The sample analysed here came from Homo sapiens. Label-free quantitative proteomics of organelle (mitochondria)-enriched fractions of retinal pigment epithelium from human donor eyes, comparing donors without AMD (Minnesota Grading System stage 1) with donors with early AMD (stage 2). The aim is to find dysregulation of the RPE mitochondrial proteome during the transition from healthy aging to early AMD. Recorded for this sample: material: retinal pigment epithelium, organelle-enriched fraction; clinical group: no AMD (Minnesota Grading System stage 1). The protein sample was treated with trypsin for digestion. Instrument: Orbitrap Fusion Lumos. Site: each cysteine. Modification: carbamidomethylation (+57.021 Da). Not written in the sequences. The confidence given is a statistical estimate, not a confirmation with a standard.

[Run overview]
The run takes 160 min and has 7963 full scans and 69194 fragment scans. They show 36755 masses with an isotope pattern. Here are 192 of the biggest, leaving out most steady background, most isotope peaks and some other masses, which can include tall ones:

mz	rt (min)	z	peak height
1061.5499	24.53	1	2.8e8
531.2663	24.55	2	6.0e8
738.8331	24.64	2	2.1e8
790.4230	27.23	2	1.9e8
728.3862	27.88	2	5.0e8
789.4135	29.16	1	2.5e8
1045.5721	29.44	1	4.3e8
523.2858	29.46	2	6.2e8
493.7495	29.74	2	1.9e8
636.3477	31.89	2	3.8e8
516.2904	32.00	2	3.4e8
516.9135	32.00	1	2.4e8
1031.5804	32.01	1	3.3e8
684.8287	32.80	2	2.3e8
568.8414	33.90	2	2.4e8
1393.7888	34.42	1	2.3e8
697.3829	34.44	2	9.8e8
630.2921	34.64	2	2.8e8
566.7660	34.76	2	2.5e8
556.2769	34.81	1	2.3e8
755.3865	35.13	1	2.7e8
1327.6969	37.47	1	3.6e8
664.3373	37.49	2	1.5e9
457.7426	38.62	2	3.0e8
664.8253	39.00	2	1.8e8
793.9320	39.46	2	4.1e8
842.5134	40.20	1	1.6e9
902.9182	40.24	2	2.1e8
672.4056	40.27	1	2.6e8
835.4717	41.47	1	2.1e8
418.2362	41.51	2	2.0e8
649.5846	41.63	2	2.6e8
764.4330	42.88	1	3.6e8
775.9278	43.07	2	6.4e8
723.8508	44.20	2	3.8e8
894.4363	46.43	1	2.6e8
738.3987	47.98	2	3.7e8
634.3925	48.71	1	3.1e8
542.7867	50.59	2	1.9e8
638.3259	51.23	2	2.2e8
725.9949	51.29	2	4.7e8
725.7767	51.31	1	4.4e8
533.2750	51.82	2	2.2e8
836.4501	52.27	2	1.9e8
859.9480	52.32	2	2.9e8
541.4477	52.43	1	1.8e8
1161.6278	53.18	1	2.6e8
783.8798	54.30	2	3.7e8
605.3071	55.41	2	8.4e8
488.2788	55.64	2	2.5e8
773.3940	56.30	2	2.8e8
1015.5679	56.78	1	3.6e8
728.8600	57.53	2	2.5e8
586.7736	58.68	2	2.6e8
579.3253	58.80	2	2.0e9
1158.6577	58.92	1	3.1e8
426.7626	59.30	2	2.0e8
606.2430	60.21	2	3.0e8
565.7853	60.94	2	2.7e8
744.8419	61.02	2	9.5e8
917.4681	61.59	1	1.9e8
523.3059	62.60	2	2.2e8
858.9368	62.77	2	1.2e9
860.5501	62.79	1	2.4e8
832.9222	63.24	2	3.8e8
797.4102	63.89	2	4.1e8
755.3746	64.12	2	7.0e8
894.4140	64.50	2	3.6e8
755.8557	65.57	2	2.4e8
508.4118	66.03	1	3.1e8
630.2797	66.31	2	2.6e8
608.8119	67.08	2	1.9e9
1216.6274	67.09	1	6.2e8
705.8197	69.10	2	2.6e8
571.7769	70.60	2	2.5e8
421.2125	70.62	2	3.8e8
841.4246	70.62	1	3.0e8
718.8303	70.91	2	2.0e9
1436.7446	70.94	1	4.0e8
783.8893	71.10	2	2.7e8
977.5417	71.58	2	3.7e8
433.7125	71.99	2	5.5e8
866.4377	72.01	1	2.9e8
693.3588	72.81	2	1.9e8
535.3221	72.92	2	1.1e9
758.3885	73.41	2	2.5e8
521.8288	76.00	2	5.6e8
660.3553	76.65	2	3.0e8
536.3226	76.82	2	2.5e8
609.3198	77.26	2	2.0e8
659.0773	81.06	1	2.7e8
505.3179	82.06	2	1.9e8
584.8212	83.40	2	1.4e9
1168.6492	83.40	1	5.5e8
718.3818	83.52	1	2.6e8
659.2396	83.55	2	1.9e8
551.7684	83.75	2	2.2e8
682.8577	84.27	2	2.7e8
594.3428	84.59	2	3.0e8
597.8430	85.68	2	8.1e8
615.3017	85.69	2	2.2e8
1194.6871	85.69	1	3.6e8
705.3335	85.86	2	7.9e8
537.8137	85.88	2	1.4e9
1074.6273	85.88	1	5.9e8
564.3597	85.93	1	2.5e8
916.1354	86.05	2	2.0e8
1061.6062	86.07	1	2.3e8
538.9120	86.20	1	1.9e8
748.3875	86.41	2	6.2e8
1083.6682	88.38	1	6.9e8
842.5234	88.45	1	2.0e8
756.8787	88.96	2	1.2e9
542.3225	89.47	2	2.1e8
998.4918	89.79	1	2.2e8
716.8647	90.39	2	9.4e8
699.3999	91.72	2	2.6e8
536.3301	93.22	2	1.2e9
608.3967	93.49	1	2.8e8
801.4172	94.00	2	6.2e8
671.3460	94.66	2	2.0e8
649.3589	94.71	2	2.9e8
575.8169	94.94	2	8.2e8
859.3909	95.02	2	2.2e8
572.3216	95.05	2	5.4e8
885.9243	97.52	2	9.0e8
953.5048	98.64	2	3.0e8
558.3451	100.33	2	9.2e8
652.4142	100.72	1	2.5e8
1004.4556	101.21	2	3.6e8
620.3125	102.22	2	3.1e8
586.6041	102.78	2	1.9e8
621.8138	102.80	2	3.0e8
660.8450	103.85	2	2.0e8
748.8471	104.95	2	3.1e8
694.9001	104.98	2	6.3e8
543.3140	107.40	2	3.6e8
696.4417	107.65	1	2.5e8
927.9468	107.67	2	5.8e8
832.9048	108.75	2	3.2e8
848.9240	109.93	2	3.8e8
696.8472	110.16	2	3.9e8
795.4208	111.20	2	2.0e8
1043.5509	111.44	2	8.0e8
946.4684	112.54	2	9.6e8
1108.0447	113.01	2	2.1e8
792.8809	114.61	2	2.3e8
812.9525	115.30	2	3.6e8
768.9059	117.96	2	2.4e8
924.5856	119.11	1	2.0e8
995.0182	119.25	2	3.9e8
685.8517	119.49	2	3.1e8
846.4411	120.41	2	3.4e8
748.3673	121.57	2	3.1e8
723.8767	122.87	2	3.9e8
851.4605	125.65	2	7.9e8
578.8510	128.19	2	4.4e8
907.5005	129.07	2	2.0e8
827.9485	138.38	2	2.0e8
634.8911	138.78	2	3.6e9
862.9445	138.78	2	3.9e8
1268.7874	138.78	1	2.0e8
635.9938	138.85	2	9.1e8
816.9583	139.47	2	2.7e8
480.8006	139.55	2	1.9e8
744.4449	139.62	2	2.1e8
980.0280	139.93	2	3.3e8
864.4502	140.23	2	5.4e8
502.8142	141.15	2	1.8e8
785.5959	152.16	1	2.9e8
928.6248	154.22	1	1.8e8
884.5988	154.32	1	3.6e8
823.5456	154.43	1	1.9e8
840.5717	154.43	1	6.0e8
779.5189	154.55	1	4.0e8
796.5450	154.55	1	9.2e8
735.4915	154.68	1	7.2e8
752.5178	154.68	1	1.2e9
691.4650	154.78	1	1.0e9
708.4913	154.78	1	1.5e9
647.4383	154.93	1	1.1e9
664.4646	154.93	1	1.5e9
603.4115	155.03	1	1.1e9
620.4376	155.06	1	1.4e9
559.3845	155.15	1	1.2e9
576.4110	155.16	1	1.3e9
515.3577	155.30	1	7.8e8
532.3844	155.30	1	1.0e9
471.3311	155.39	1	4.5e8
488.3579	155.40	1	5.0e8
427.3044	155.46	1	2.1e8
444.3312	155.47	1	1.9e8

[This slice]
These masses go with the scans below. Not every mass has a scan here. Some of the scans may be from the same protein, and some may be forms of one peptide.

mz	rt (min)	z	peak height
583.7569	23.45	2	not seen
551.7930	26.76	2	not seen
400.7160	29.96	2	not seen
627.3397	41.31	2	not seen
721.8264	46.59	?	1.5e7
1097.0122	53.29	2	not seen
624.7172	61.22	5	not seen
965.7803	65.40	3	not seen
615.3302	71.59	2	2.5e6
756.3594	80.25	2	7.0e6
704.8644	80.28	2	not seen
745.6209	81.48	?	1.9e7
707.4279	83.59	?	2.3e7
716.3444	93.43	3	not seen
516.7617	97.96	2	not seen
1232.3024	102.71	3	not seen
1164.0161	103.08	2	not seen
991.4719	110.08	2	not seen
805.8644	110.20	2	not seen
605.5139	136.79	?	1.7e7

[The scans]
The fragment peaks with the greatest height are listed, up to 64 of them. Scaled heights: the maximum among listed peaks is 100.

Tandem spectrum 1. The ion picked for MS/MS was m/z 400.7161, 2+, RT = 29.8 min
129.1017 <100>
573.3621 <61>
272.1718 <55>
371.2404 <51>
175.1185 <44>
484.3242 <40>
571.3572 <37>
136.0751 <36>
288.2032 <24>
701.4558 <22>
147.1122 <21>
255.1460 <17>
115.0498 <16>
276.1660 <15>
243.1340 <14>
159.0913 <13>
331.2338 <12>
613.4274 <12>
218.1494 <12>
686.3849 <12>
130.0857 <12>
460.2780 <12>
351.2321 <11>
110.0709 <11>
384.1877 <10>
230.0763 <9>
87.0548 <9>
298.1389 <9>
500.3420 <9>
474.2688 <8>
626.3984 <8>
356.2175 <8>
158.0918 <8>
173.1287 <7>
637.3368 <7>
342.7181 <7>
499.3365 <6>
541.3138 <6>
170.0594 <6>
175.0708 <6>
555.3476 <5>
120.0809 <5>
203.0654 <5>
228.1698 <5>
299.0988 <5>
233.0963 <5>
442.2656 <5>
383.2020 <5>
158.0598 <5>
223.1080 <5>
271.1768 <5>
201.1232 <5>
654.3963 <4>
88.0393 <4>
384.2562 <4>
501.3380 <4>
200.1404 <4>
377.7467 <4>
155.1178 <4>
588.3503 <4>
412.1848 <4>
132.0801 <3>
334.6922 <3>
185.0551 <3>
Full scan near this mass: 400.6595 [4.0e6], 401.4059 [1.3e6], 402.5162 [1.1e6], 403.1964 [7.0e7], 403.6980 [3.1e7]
First choice: GGDSLVPR [high]
Assignments:
272.1718 y2
371.2404 y3
175.1185 y1
484.3242 y4
571.3572 y5
255.1460 y2-NH3
115.0498 b2
686.3849 y6
230.0763 b3
87.0548 a2
158.0918 y1-NH3
299.0988 b4-H2O
88.0393 imm(D)
412.1848 b5-H2O
334.6922 y6-H2O++

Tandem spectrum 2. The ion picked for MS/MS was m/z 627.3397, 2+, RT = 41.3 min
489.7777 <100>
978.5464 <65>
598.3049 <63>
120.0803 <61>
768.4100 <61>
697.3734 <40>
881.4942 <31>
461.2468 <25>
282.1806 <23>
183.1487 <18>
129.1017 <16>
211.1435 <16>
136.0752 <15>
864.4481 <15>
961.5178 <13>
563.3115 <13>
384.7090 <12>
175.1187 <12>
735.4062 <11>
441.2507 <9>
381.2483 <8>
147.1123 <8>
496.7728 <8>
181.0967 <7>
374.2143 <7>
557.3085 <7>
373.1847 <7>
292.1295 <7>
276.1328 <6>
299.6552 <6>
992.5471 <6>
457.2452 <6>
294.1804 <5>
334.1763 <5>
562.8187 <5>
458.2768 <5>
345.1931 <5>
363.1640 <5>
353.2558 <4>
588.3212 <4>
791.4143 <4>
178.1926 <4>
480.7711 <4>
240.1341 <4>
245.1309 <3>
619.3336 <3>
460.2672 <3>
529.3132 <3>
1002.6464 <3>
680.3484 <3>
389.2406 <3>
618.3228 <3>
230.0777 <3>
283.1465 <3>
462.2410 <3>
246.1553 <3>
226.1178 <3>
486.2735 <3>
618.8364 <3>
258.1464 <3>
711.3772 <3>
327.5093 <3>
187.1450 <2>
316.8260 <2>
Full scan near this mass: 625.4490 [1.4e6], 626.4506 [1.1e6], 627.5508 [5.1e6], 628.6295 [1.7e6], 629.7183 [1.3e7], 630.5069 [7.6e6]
First choice: AGFPLAVHSGAAR [high]
Assignments:
489.7777 y10++
978.5464 y10
598.3049 y6
120.0803 imm(F)
768.4100 y8
697.3734 y7
881.4942 y9
461.2468 y5
282.1806 PLA internal
183.1487 PL-CO internal
211.1435 PL internal
961.5178 y10-NH3
563.3115 y11++
384.7090 y8++
175.1187 y1
441.2507 y9++
381.2483 PLAV internal
374.2143 y4
557.3085 b6
373.1847 b4
276.1328 b3
299.6552 y6++
458.2768 a5
345.1931 a4
480.7711 y10-H2O++
529.3132 a6
680.3484 y7-NH3
246.1553 y2
486.2735 b5

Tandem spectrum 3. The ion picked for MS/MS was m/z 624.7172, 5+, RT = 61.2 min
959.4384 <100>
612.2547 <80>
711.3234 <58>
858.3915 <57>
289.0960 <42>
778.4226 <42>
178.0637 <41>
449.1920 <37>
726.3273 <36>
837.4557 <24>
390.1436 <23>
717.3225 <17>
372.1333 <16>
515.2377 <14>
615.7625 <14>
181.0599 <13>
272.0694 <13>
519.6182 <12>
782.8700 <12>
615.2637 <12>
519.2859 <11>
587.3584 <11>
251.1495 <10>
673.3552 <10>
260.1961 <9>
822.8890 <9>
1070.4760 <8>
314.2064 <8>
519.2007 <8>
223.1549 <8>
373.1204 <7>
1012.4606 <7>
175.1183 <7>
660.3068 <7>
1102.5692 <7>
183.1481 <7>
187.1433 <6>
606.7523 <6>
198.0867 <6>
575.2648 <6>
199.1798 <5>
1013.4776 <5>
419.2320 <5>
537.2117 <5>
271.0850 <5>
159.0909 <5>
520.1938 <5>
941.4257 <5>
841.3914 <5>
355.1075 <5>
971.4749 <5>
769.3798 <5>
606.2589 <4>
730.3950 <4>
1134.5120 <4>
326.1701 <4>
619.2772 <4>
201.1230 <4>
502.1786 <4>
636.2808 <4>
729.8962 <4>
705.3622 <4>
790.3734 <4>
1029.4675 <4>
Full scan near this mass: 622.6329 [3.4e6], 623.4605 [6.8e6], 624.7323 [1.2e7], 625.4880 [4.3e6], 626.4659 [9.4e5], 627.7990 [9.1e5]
First choice: HLCTNTWVHSTNIPIDKEEEKPVMLK [fairly high]
Assignments:
778.4226 y13++
726.3273 b12++
717.3225 b12-H2O++
519.6182 y13+++ M+1
782.8700 b13++
519.2859 y13+++
587.3584 y5
251.1495 b2
673.3552 y11++
260.1961 y2
822.8890 b14-NH3++
223.1549 a2
1012.4606 b8
660.3068 b11-H2O++
1102.5692 y9
575.2648 b9++
159.0909 imm(W)
730.3950 y12++ M+1
326.1701 PID internal
729.8962 y12++

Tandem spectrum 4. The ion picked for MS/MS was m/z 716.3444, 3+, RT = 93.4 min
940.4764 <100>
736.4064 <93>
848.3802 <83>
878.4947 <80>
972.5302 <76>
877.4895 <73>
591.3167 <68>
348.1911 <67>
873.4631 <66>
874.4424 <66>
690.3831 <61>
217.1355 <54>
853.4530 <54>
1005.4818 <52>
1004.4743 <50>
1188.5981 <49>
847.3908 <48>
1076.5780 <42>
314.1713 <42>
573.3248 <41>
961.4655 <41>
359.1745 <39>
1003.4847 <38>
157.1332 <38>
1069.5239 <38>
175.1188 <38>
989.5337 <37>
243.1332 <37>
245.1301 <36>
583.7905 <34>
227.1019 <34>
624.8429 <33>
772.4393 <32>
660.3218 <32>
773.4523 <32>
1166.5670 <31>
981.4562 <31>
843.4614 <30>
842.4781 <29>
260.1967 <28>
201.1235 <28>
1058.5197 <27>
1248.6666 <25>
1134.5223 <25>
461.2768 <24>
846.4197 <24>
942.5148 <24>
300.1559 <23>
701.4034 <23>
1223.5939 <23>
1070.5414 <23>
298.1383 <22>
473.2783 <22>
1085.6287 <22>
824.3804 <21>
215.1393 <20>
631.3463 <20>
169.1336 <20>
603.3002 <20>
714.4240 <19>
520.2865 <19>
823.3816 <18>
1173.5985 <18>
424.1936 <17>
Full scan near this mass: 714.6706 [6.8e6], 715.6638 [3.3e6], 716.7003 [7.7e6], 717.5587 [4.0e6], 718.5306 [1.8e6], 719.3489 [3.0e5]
First choice: VKDSTEYTGPESYVAEMIK [high]
Assignments:
940.4764 y8
591.3167 y5
690.3831 y6
853.4530 y7
1069.5239 y9
583.7905 y10++
660.3218 b6
1166.5670 y10
981.4562 b9
260.1967 y2
300.1559 VAE internal
1223.5939 y11
603.3002 y11-H2O++
520.2865 y4
823.3816 b7
Probable co-eluting peptide: ALYIVHPTMFIK [z=2] - b3 348.1911, b4 461.2768, y6 736.4064, y7 873.4631, y8 972.5302

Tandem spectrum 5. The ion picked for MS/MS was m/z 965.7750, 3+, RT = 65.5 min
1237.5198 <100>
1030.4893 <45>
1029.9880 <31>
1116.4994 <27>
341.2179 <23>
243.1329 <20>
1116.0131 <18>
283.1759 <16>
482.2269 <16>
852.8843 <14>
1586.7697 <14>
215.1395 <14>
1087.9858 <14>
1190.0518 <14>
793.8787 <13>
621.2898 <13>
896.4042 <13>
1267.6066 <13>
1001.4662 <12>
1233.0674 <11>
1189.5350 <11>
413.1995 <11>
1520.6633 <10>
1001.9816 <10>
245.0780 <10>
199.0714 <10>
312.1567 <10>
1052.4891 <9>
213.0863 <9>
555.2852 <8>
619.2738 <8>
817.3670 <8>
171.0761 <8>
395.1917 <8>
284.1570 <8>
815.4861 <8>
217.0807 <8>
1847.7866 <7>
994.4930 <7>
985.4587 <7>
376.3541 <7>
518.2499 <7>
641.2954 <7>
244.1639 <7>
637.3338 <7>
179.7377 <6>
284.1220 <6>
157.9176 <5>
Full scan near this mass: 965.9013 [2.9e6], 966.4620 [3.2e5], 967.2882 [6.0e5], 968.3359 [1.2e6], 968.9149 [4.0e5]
First choice: ESLTSFGN[Deamidated]GPLSAGGPGKPGGGGGGSGSSSMSR [fairly high]
Assignments:
1237.5198 y15
1030.4893 y25++ M+1
1029.9880 y25++
1116.0131 y27++
283.1759 PGK internal
852.8843 y21++
215.1395 LT internal
896.4042 y22++
1001.4662 y24++
1233.0674 y29++
1189.5350 y28++
413.1995 b4-H2O
199.0714 b2-H2O
312.1567 b3-H2O
619.2738 y15++
817.3670 y20++
217.0807 b2
518.2499 b5

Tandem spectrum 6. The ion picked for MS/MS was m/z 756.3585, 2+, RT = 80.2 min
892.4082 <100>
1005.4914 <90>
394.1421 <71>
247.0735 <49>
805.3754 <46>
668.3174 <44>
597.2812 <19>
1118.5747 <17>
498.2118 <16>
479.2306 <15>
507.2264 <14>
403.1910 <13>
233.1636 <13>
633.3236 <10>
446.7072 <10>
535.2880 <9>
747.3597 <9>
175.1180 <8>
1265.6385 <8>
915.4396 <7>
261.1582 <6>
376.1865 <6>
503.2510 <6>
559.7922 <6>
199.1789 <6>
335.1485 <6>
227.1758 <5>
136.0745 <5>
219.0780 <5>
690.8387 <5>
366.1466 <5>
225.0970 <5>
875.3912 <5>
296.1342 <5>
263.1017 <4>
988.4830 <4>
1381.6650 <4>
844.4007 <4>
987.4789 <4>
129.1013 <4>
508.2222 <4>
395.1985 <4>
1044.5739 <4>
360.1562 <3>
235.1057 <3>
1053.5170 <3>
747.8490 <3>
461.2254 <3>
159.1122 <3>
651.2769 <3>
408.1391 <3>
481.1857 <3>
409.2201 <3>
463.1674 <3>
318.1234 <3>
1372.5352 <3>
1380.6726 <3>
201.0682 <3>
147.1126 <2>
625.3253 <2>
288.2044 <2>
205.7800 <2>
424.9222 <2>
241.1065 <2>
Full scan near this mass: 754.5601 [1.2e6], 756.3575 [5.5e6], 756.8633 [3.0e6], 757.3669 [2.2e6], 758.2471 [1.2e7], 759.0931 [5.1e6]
First choice: MDFILSHAVYCR [high]
Assignments:
892.4082 y7
1005.4914 y8
394.1421 b3
247.0735 b2
805.3754 y6
668.3174 y5
597.2812 y4
1118.5747 y9
498.2118 y3
479.2306 a4
507.2264 b4
403.1910 y6++
233.1636 FI-CO internal
633.3236 y10++
446.7072 y7++
747.3597 precursor-H2O++
175.1180 y1
1265.6385 y10
915.4396 b8
261.1582 FI internal
376.1865 DFI internal
503.2510 y8++
559.7922 y9++
199.1789 IL-CO internal
335.1485 y2
227.1758 IL internal
136.0745 imm(Y)
219.0780 a2
690.8387 y11++
366.1466 a3
225.0970 SH internal
296.1342 SHA internal
263.1017 DF internal
988.4830 y8-H2O M+1
1381.6650 y11 M+1
844.4007 b7
987.4789 y8-H2O
235.1057 DF-CO internal
747.8490 precursor-NH3++
481.1857 y3-NH3
409.2201 LSHA internal
318.1234 y2-NH3
1380.6726 y11

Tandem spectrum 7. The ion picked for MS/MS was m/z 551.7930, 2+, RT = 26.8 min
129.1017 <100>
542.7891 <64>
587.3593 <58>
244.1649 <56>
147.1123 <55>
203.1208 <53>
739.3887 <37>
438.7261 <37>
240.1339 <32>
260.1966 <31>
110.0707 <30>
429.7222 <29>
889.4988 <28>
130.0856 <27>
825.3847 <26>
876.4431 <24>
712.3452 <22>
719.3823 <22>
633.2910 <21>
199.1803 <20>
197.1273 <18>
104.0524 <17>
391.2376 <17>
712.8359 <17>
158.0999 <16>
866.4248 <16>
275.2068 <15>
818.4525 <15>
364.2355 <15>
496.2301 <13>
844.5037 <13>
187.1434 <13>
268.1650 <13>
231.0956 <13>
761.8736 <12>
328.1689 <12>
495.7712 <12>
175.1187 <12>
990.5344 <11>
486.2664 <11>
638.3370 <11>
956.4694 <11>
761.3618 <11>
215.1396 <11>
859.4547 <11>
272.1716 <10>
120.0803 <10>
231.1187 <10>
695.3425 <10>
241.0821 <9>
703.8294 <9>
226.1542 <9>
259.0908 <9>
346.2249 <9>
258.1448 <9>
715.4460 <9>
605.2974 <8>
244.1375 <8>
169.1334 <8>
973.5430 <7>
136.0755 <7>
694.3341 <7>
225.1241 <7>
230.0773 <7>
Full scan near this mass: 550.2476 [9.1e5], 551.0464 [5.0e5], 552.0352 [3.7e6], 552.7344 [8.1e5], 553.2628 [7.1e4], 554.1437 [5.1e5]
First choice: EEEKPVMLK [high]
Assignments:
129.1017 y1-H2O
542.7891 precursor-H2O++
587.3593 y5
147.1123 y1
260.1966 y2
130.0856 y1-NH3
825.3847 b7-H2O
712.3452 b6
104.0524 imm(M)
391.2376 y3
844.5037 y7
231.0956 a2
328.1689 PVM internal
956.4694 b8
241.0821 b2-H2O
259.0908 b2
715.4460 y6
973.5430 y8
694.3341 b6-H2O

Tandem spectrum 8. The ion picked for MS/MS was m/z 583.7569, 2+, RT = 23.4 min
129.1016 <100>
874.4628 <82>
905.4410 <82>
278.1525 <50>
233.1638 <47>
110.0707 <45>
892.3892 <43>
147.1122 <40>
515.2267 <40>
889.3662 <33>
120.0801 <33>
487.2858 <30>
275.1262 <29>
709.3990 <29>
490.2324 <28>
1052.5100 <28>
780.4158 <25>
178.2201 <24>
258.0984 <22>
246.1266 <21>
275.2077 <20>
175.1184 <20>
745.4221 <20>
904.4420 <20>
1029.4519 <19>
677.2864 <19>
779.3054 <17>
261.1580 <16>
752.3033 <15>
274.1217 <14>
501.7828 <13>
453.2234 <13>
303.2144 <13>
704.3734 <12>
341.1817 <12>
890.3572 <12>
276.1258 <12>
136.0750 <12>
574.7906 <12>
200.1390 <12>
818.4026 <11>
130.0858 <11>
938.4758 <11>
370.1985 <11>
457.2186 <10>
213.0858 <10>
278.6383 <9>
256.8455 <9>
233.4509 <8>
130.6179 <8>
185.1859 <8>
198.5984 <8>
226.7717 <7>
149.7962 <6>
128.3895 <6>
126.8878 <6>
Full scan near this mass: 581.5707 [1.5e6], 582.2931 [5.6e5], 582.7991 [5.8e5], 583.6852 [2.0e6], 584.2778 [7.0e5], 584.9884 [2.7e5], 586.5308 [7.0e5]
First choice: HHLCEPDMK [high]
Assignments:
129.1016 y1-H2O
278.1525 y2
110.0707 imm(H)
892.3892 y7
147.1122 y1
515.2267 y8++
889.3662 b7
275.1262 b2
490.2324 y4
1029.4519 y8
677.2864 b5
779.3054 y6
130.0858 y1-NH3
370.1985 b3-H2O

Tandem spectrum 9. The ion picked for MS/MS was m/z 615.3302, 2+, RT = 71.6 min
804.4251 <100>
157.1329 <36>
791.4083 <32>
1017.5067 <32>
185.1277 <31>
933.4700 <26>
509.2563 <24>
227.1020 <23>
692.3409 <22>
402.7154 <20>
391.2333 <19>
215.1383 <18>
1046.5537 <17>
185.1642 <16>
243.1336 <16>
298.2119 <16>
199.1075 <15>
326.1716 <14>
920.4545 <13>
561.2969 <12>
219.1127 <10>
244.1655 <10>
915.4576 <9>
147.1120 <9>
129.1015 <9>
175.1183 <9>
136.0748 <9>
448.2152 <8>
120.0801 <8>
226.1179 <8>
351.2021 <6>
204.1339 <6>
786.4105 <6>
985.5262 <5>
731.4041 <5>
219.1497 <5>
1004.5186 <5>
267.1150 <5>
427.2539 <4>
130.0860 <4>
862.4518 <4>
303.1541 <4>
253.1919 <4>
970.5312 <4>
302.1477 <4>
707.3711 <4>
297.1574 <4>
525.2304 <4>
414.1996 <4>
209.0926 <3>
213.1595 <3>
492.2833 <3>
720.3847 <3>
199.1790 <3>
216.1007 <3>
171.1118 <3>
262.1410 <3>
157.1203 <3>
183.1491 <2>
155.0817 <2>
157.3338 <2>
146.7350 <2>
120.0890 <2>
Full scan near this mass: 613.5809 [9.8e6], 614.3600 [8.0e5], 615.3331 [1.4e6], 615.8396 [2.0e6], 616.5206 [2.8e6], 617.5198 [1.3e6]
First choice: LVPEVMLSGER [high]
Assignments:
791.4083 y7
1017.5067 y9
509.2563 y9++
692.3409 y6
185.1642 a2
326.1716 VPE internal
920.4545 y8
561.2969 y5
175.1183 y1
448.2152 y4
213.1595 b2
Probable co-eluting peptide: ALLEPTNTPFK [z=2] - y1 147.1120, b2 185.1277, b3 298.2119, y3 391.2333, b4 427.2539, y4 492.2833, y6 707.3711, y7 804.4251, y8 933.4700, y9 1046.5537

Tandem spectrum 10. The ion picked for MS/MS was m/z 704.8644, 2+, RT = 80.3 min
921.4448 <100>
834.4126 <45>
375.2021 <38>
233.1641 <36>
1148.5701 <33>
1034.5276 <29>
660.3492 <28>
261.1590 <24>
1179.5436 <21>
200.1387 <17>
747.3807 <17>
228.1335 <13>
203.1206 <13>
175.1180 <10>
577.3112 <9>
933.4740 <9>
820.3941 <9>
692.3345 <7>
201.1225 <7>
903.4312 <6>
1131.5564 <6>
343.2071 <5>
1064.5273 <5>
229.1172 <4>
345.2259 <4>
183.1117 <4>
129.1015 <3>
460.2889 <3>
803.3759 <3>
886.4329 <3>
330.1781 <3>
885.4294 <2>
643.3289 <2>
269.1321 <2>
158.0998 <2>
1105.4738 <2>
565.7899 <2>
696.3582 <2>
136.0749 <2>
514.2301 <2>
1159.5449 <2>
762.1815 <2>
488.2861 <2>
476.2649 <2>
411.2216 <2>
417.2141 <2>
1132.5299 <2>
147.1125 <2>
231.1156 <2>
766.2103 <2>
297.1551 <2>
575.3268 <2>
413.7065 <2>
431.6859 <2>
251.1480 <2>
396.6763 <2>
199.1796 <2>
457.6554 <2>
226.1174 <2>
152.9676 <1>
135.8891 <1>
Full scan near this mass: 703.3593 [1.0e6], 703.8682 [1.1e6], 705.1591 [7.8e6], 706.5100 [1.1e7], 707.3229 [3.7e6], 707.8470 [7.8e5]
First choice: FLNLSSSPSMAVR [high]
Assignments:
921.4448 y9
834.4126 y8
375.2021 b3
233.1641 a2
1148.5701 y11
1034.5276 y10
660.3492 y6
261.1590 b2
200.1387 LN-CO internal
747.3807 y7
228.1335 LN internal
175.1180 y1
933.4740 b9
201.1225 LS internal
903.4312 y9-H2O
345.2259 y3
183.1117 LS-H2O internal
460.2889 a4
643.3289 y6-NH3
565.7899 y11-H2O++
696.3582 precursor-NH3++
488.2861 b4
476.2649 y4

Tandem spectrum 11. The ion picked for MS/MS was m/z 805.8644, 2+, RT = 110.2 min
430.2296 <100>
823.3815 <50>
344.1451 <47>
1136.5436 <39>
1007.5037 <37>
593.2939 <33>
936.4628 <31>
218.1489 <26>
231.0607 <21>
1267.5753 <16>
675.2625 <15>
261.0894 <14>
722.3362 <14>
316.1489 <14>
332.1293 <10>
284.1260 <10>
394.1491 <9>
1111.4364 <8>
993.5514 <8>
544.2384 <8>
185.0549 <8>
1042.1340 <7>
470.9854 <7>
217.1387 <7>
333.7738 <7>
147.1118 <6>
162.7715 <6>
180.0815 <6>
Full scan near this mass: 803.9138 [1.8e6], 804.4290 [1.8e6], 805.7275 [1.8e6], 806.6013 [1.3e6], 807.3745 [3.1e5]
First choice: DDLMEALTEYPDAK [high]
Assignments:
430.2296 y4
823.3815 y7
344.1451 b3
1136.5436 y10
1007.5037 y9
593.2939 y5
936.4628 y8
218.1489 y2
231.0607 b2
1267.5753 y11
675.2625 b6
261.0894 ME internal
722.3362 y6
316.1489 a3
332.1293 MEA internal
284.1260 PDA internal
147.1118 y1

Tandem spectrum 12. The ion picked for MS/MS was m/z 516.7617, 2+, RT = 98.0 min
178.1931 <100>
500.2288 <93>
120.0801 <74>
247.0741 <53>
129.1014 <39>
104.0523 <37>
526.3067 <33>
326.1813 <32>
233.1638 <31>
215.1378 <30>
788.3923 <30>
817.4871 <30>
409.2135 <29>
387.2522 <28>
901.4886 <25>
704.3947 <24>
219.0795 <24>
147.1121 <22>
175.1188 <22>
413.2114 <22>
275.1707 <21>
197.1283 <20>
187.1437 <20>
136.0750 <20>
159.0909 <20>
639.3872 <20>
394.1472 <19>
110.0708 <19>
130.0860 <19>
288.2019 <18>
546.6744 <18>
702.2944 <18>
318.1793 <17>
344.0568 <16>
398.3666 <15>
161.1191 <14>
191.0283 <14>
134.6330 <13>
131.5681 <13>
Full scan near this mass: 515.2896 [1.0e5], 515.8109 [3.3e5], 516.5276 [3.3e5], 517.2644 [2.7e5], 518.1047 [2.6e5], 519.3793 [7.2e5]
Compared with scan 6, this peptide measures about 479.19 Da lighter. Recurring here: scan 6's b2 and b3. Shifted by that mass: that scan's y6 to 326.1813 (y3 here), y7 to 413.2114 (y4 here), y8 to 526.3067 (y5 here), y9 to 639.3872 (y6 here), y11 to 901.4886 (y8 here).
First choice: MDFILSHAV [high]
Assignments:
120.0801 imm(F)
247.0741 b2
104.0523 imm(M)
526.3067 y5
326.1813 y3
901.4886 y8
219.0795 a2
413.2114 y4
639.3872 y6
394.1472 b3
110.0708 imm(H)

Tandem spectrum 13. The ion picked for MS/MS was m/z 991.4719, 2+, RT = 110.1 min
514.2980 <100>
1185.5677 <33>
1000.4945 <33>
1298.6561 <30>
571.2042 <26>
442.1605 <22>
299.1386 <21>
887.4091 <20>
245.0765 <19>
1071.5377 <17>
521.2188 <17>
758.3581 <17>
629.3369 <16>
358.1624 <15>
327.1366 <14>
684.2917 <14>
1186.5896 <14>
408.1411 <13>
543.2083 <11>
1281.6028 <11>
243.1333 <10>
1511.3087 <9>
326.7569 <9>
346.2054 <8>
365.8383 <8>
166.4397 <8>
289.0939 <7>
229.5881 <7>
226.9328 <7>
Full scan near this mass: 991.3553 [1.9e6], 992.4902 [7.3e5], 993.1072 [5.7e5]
First choice: YYDEIINALEEDPAAQK [high]
Assignments:
514.2980 y5
1185.5677 y11
1000.4945 y9
1298.6561 y12
571.2042 b4
442.1605 b3
299.1386 a2
887.4091 y8
245.0765 DE internal
1071.5377 y10
758.3581 y7
629.3369 y6
358.1624 DEI internal
327.1366 b2
684.2917 b5
408.1411 YDE internal
543.2083 a4
243.1333 EI internal
346.2054 y3

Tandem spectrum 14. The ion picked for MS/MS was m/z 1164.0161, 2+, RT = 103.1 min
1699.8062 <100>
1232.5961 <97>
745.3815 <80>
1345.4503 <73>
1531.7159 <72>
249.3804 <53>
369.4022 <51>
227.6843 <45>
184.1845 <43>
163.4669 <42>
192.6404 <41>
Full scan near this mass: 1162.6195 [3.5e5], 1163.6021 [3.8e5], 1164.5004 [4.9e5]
First choice: DYEGYPAPAMPDFQPGDTTVR [low]
Assignments:
1699.8062 y16
1232.5961 y11
745.3815 y7
1531.7159 y14

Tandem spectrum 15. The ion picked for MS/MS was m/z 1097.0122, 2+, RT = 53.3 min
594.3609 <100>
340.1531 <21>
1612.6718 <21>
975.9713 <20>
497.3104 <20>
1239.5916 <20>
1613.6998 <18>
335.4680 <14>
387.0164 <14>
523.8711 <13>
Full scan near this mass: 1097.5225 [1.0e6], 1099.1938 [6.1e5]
First choice: [Acetyl]-AEPLKEEDGEDGSAEPPGPVK [fairly high]
Assignments:
594.3609 y6
340.1531 b3
975.9713 y19++
497.3104 y5
1239.5916 y13

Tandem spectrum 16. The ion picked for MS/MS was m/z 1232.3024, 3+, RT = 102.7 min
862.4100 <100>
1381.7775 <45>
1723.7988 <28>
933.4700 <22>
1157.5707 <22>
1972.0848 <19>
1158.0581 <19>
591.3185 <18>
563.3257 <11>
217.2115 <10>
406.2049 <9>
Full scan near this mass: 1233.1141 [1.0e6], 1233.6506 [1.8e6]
First choice: KPPGTPPPSALPLGAPPPDALPPGPTPEDSPSLETGSR [low]
Assignments:
862.4100 y17++
1381.7775 b15
1723.7988 y17
933.4700 y9
1157.5707 y23++
1972.0848 b21

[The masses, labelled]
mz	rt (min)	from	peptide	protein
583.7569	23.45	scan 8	HHLCEPDMK	MMS19
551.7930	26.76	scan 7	EEEKPVMLK	ITPR1
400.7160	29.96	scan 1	GGDSLVPR	ITPR1
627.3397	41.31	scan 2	AGFPLAVHSGAAR	PECR
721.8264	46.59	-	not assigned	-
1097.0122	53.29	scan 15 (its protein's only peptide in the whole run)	[Acetyl]-AEPLKEEDGEDGSAEPPGPVK	MAPK7 (rests on one peptide)
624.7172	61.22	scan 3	HLCTNTWVHSTNIPIDKEEEKPVMLK	ITPR1
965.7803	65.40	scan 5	ESLTSFGN[Deamidated]GPLSAGGPGKPGGGGGGSGSSSMSR	ITPR1
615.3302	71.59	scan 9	LVPEVMLSGER	ITGA7
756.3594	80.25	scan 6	MDFILSHAVYCR	UGGT1
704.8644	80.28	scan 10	FLNLSSSPSMAVR	MMS19
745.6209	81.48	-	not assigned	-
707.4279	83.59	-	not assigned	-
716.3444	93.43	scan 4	VKDSTEYTGPESYVAEMIK	ITPR1
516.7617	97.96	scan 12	MDFILSHAV	UGGT1
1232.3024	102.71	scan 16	KPPGTPPPSALPLGAPPPDALPPGPTPEDSPSLETGSR (uncertain)	GORASP1, if the peptide is right
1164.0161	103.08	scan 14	DYEGYPAPAMPDFQPGDTTVR (uncertain)	CRYBG3, if the peptide is right
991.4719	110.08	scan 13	YYDEIINALEEDPAAQK	PLXNB2
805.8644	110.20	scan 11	DDLMEALTEYPDAK	CNGA1
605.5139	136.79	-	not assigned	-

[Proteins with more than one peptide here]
- Scans 1, 3, 4, 5 and 7: 5 peptides of Inositol 1,4,5-trisphosphate-gated calcium channel ITPR1 (ITPR1, Q14643). These scans cover residues 377-384, 392-417, 1763-1795 and 2658-2676 of its 2758 residues.
- Scans 6 and 12: 2 peptides of UDP-glucose:glycoprotein glucosyltransferase 1 (UGGT1, Q9NYU2). These scans cover residues 870-881 of its 1555 residues.
- Scans 8 and 10: 2 peptides of MMS19 nucleotide excision repair protein homolog (MMS19, Q96T76). These scans cover residues 358-366 and 959-971 of its 1030 residues.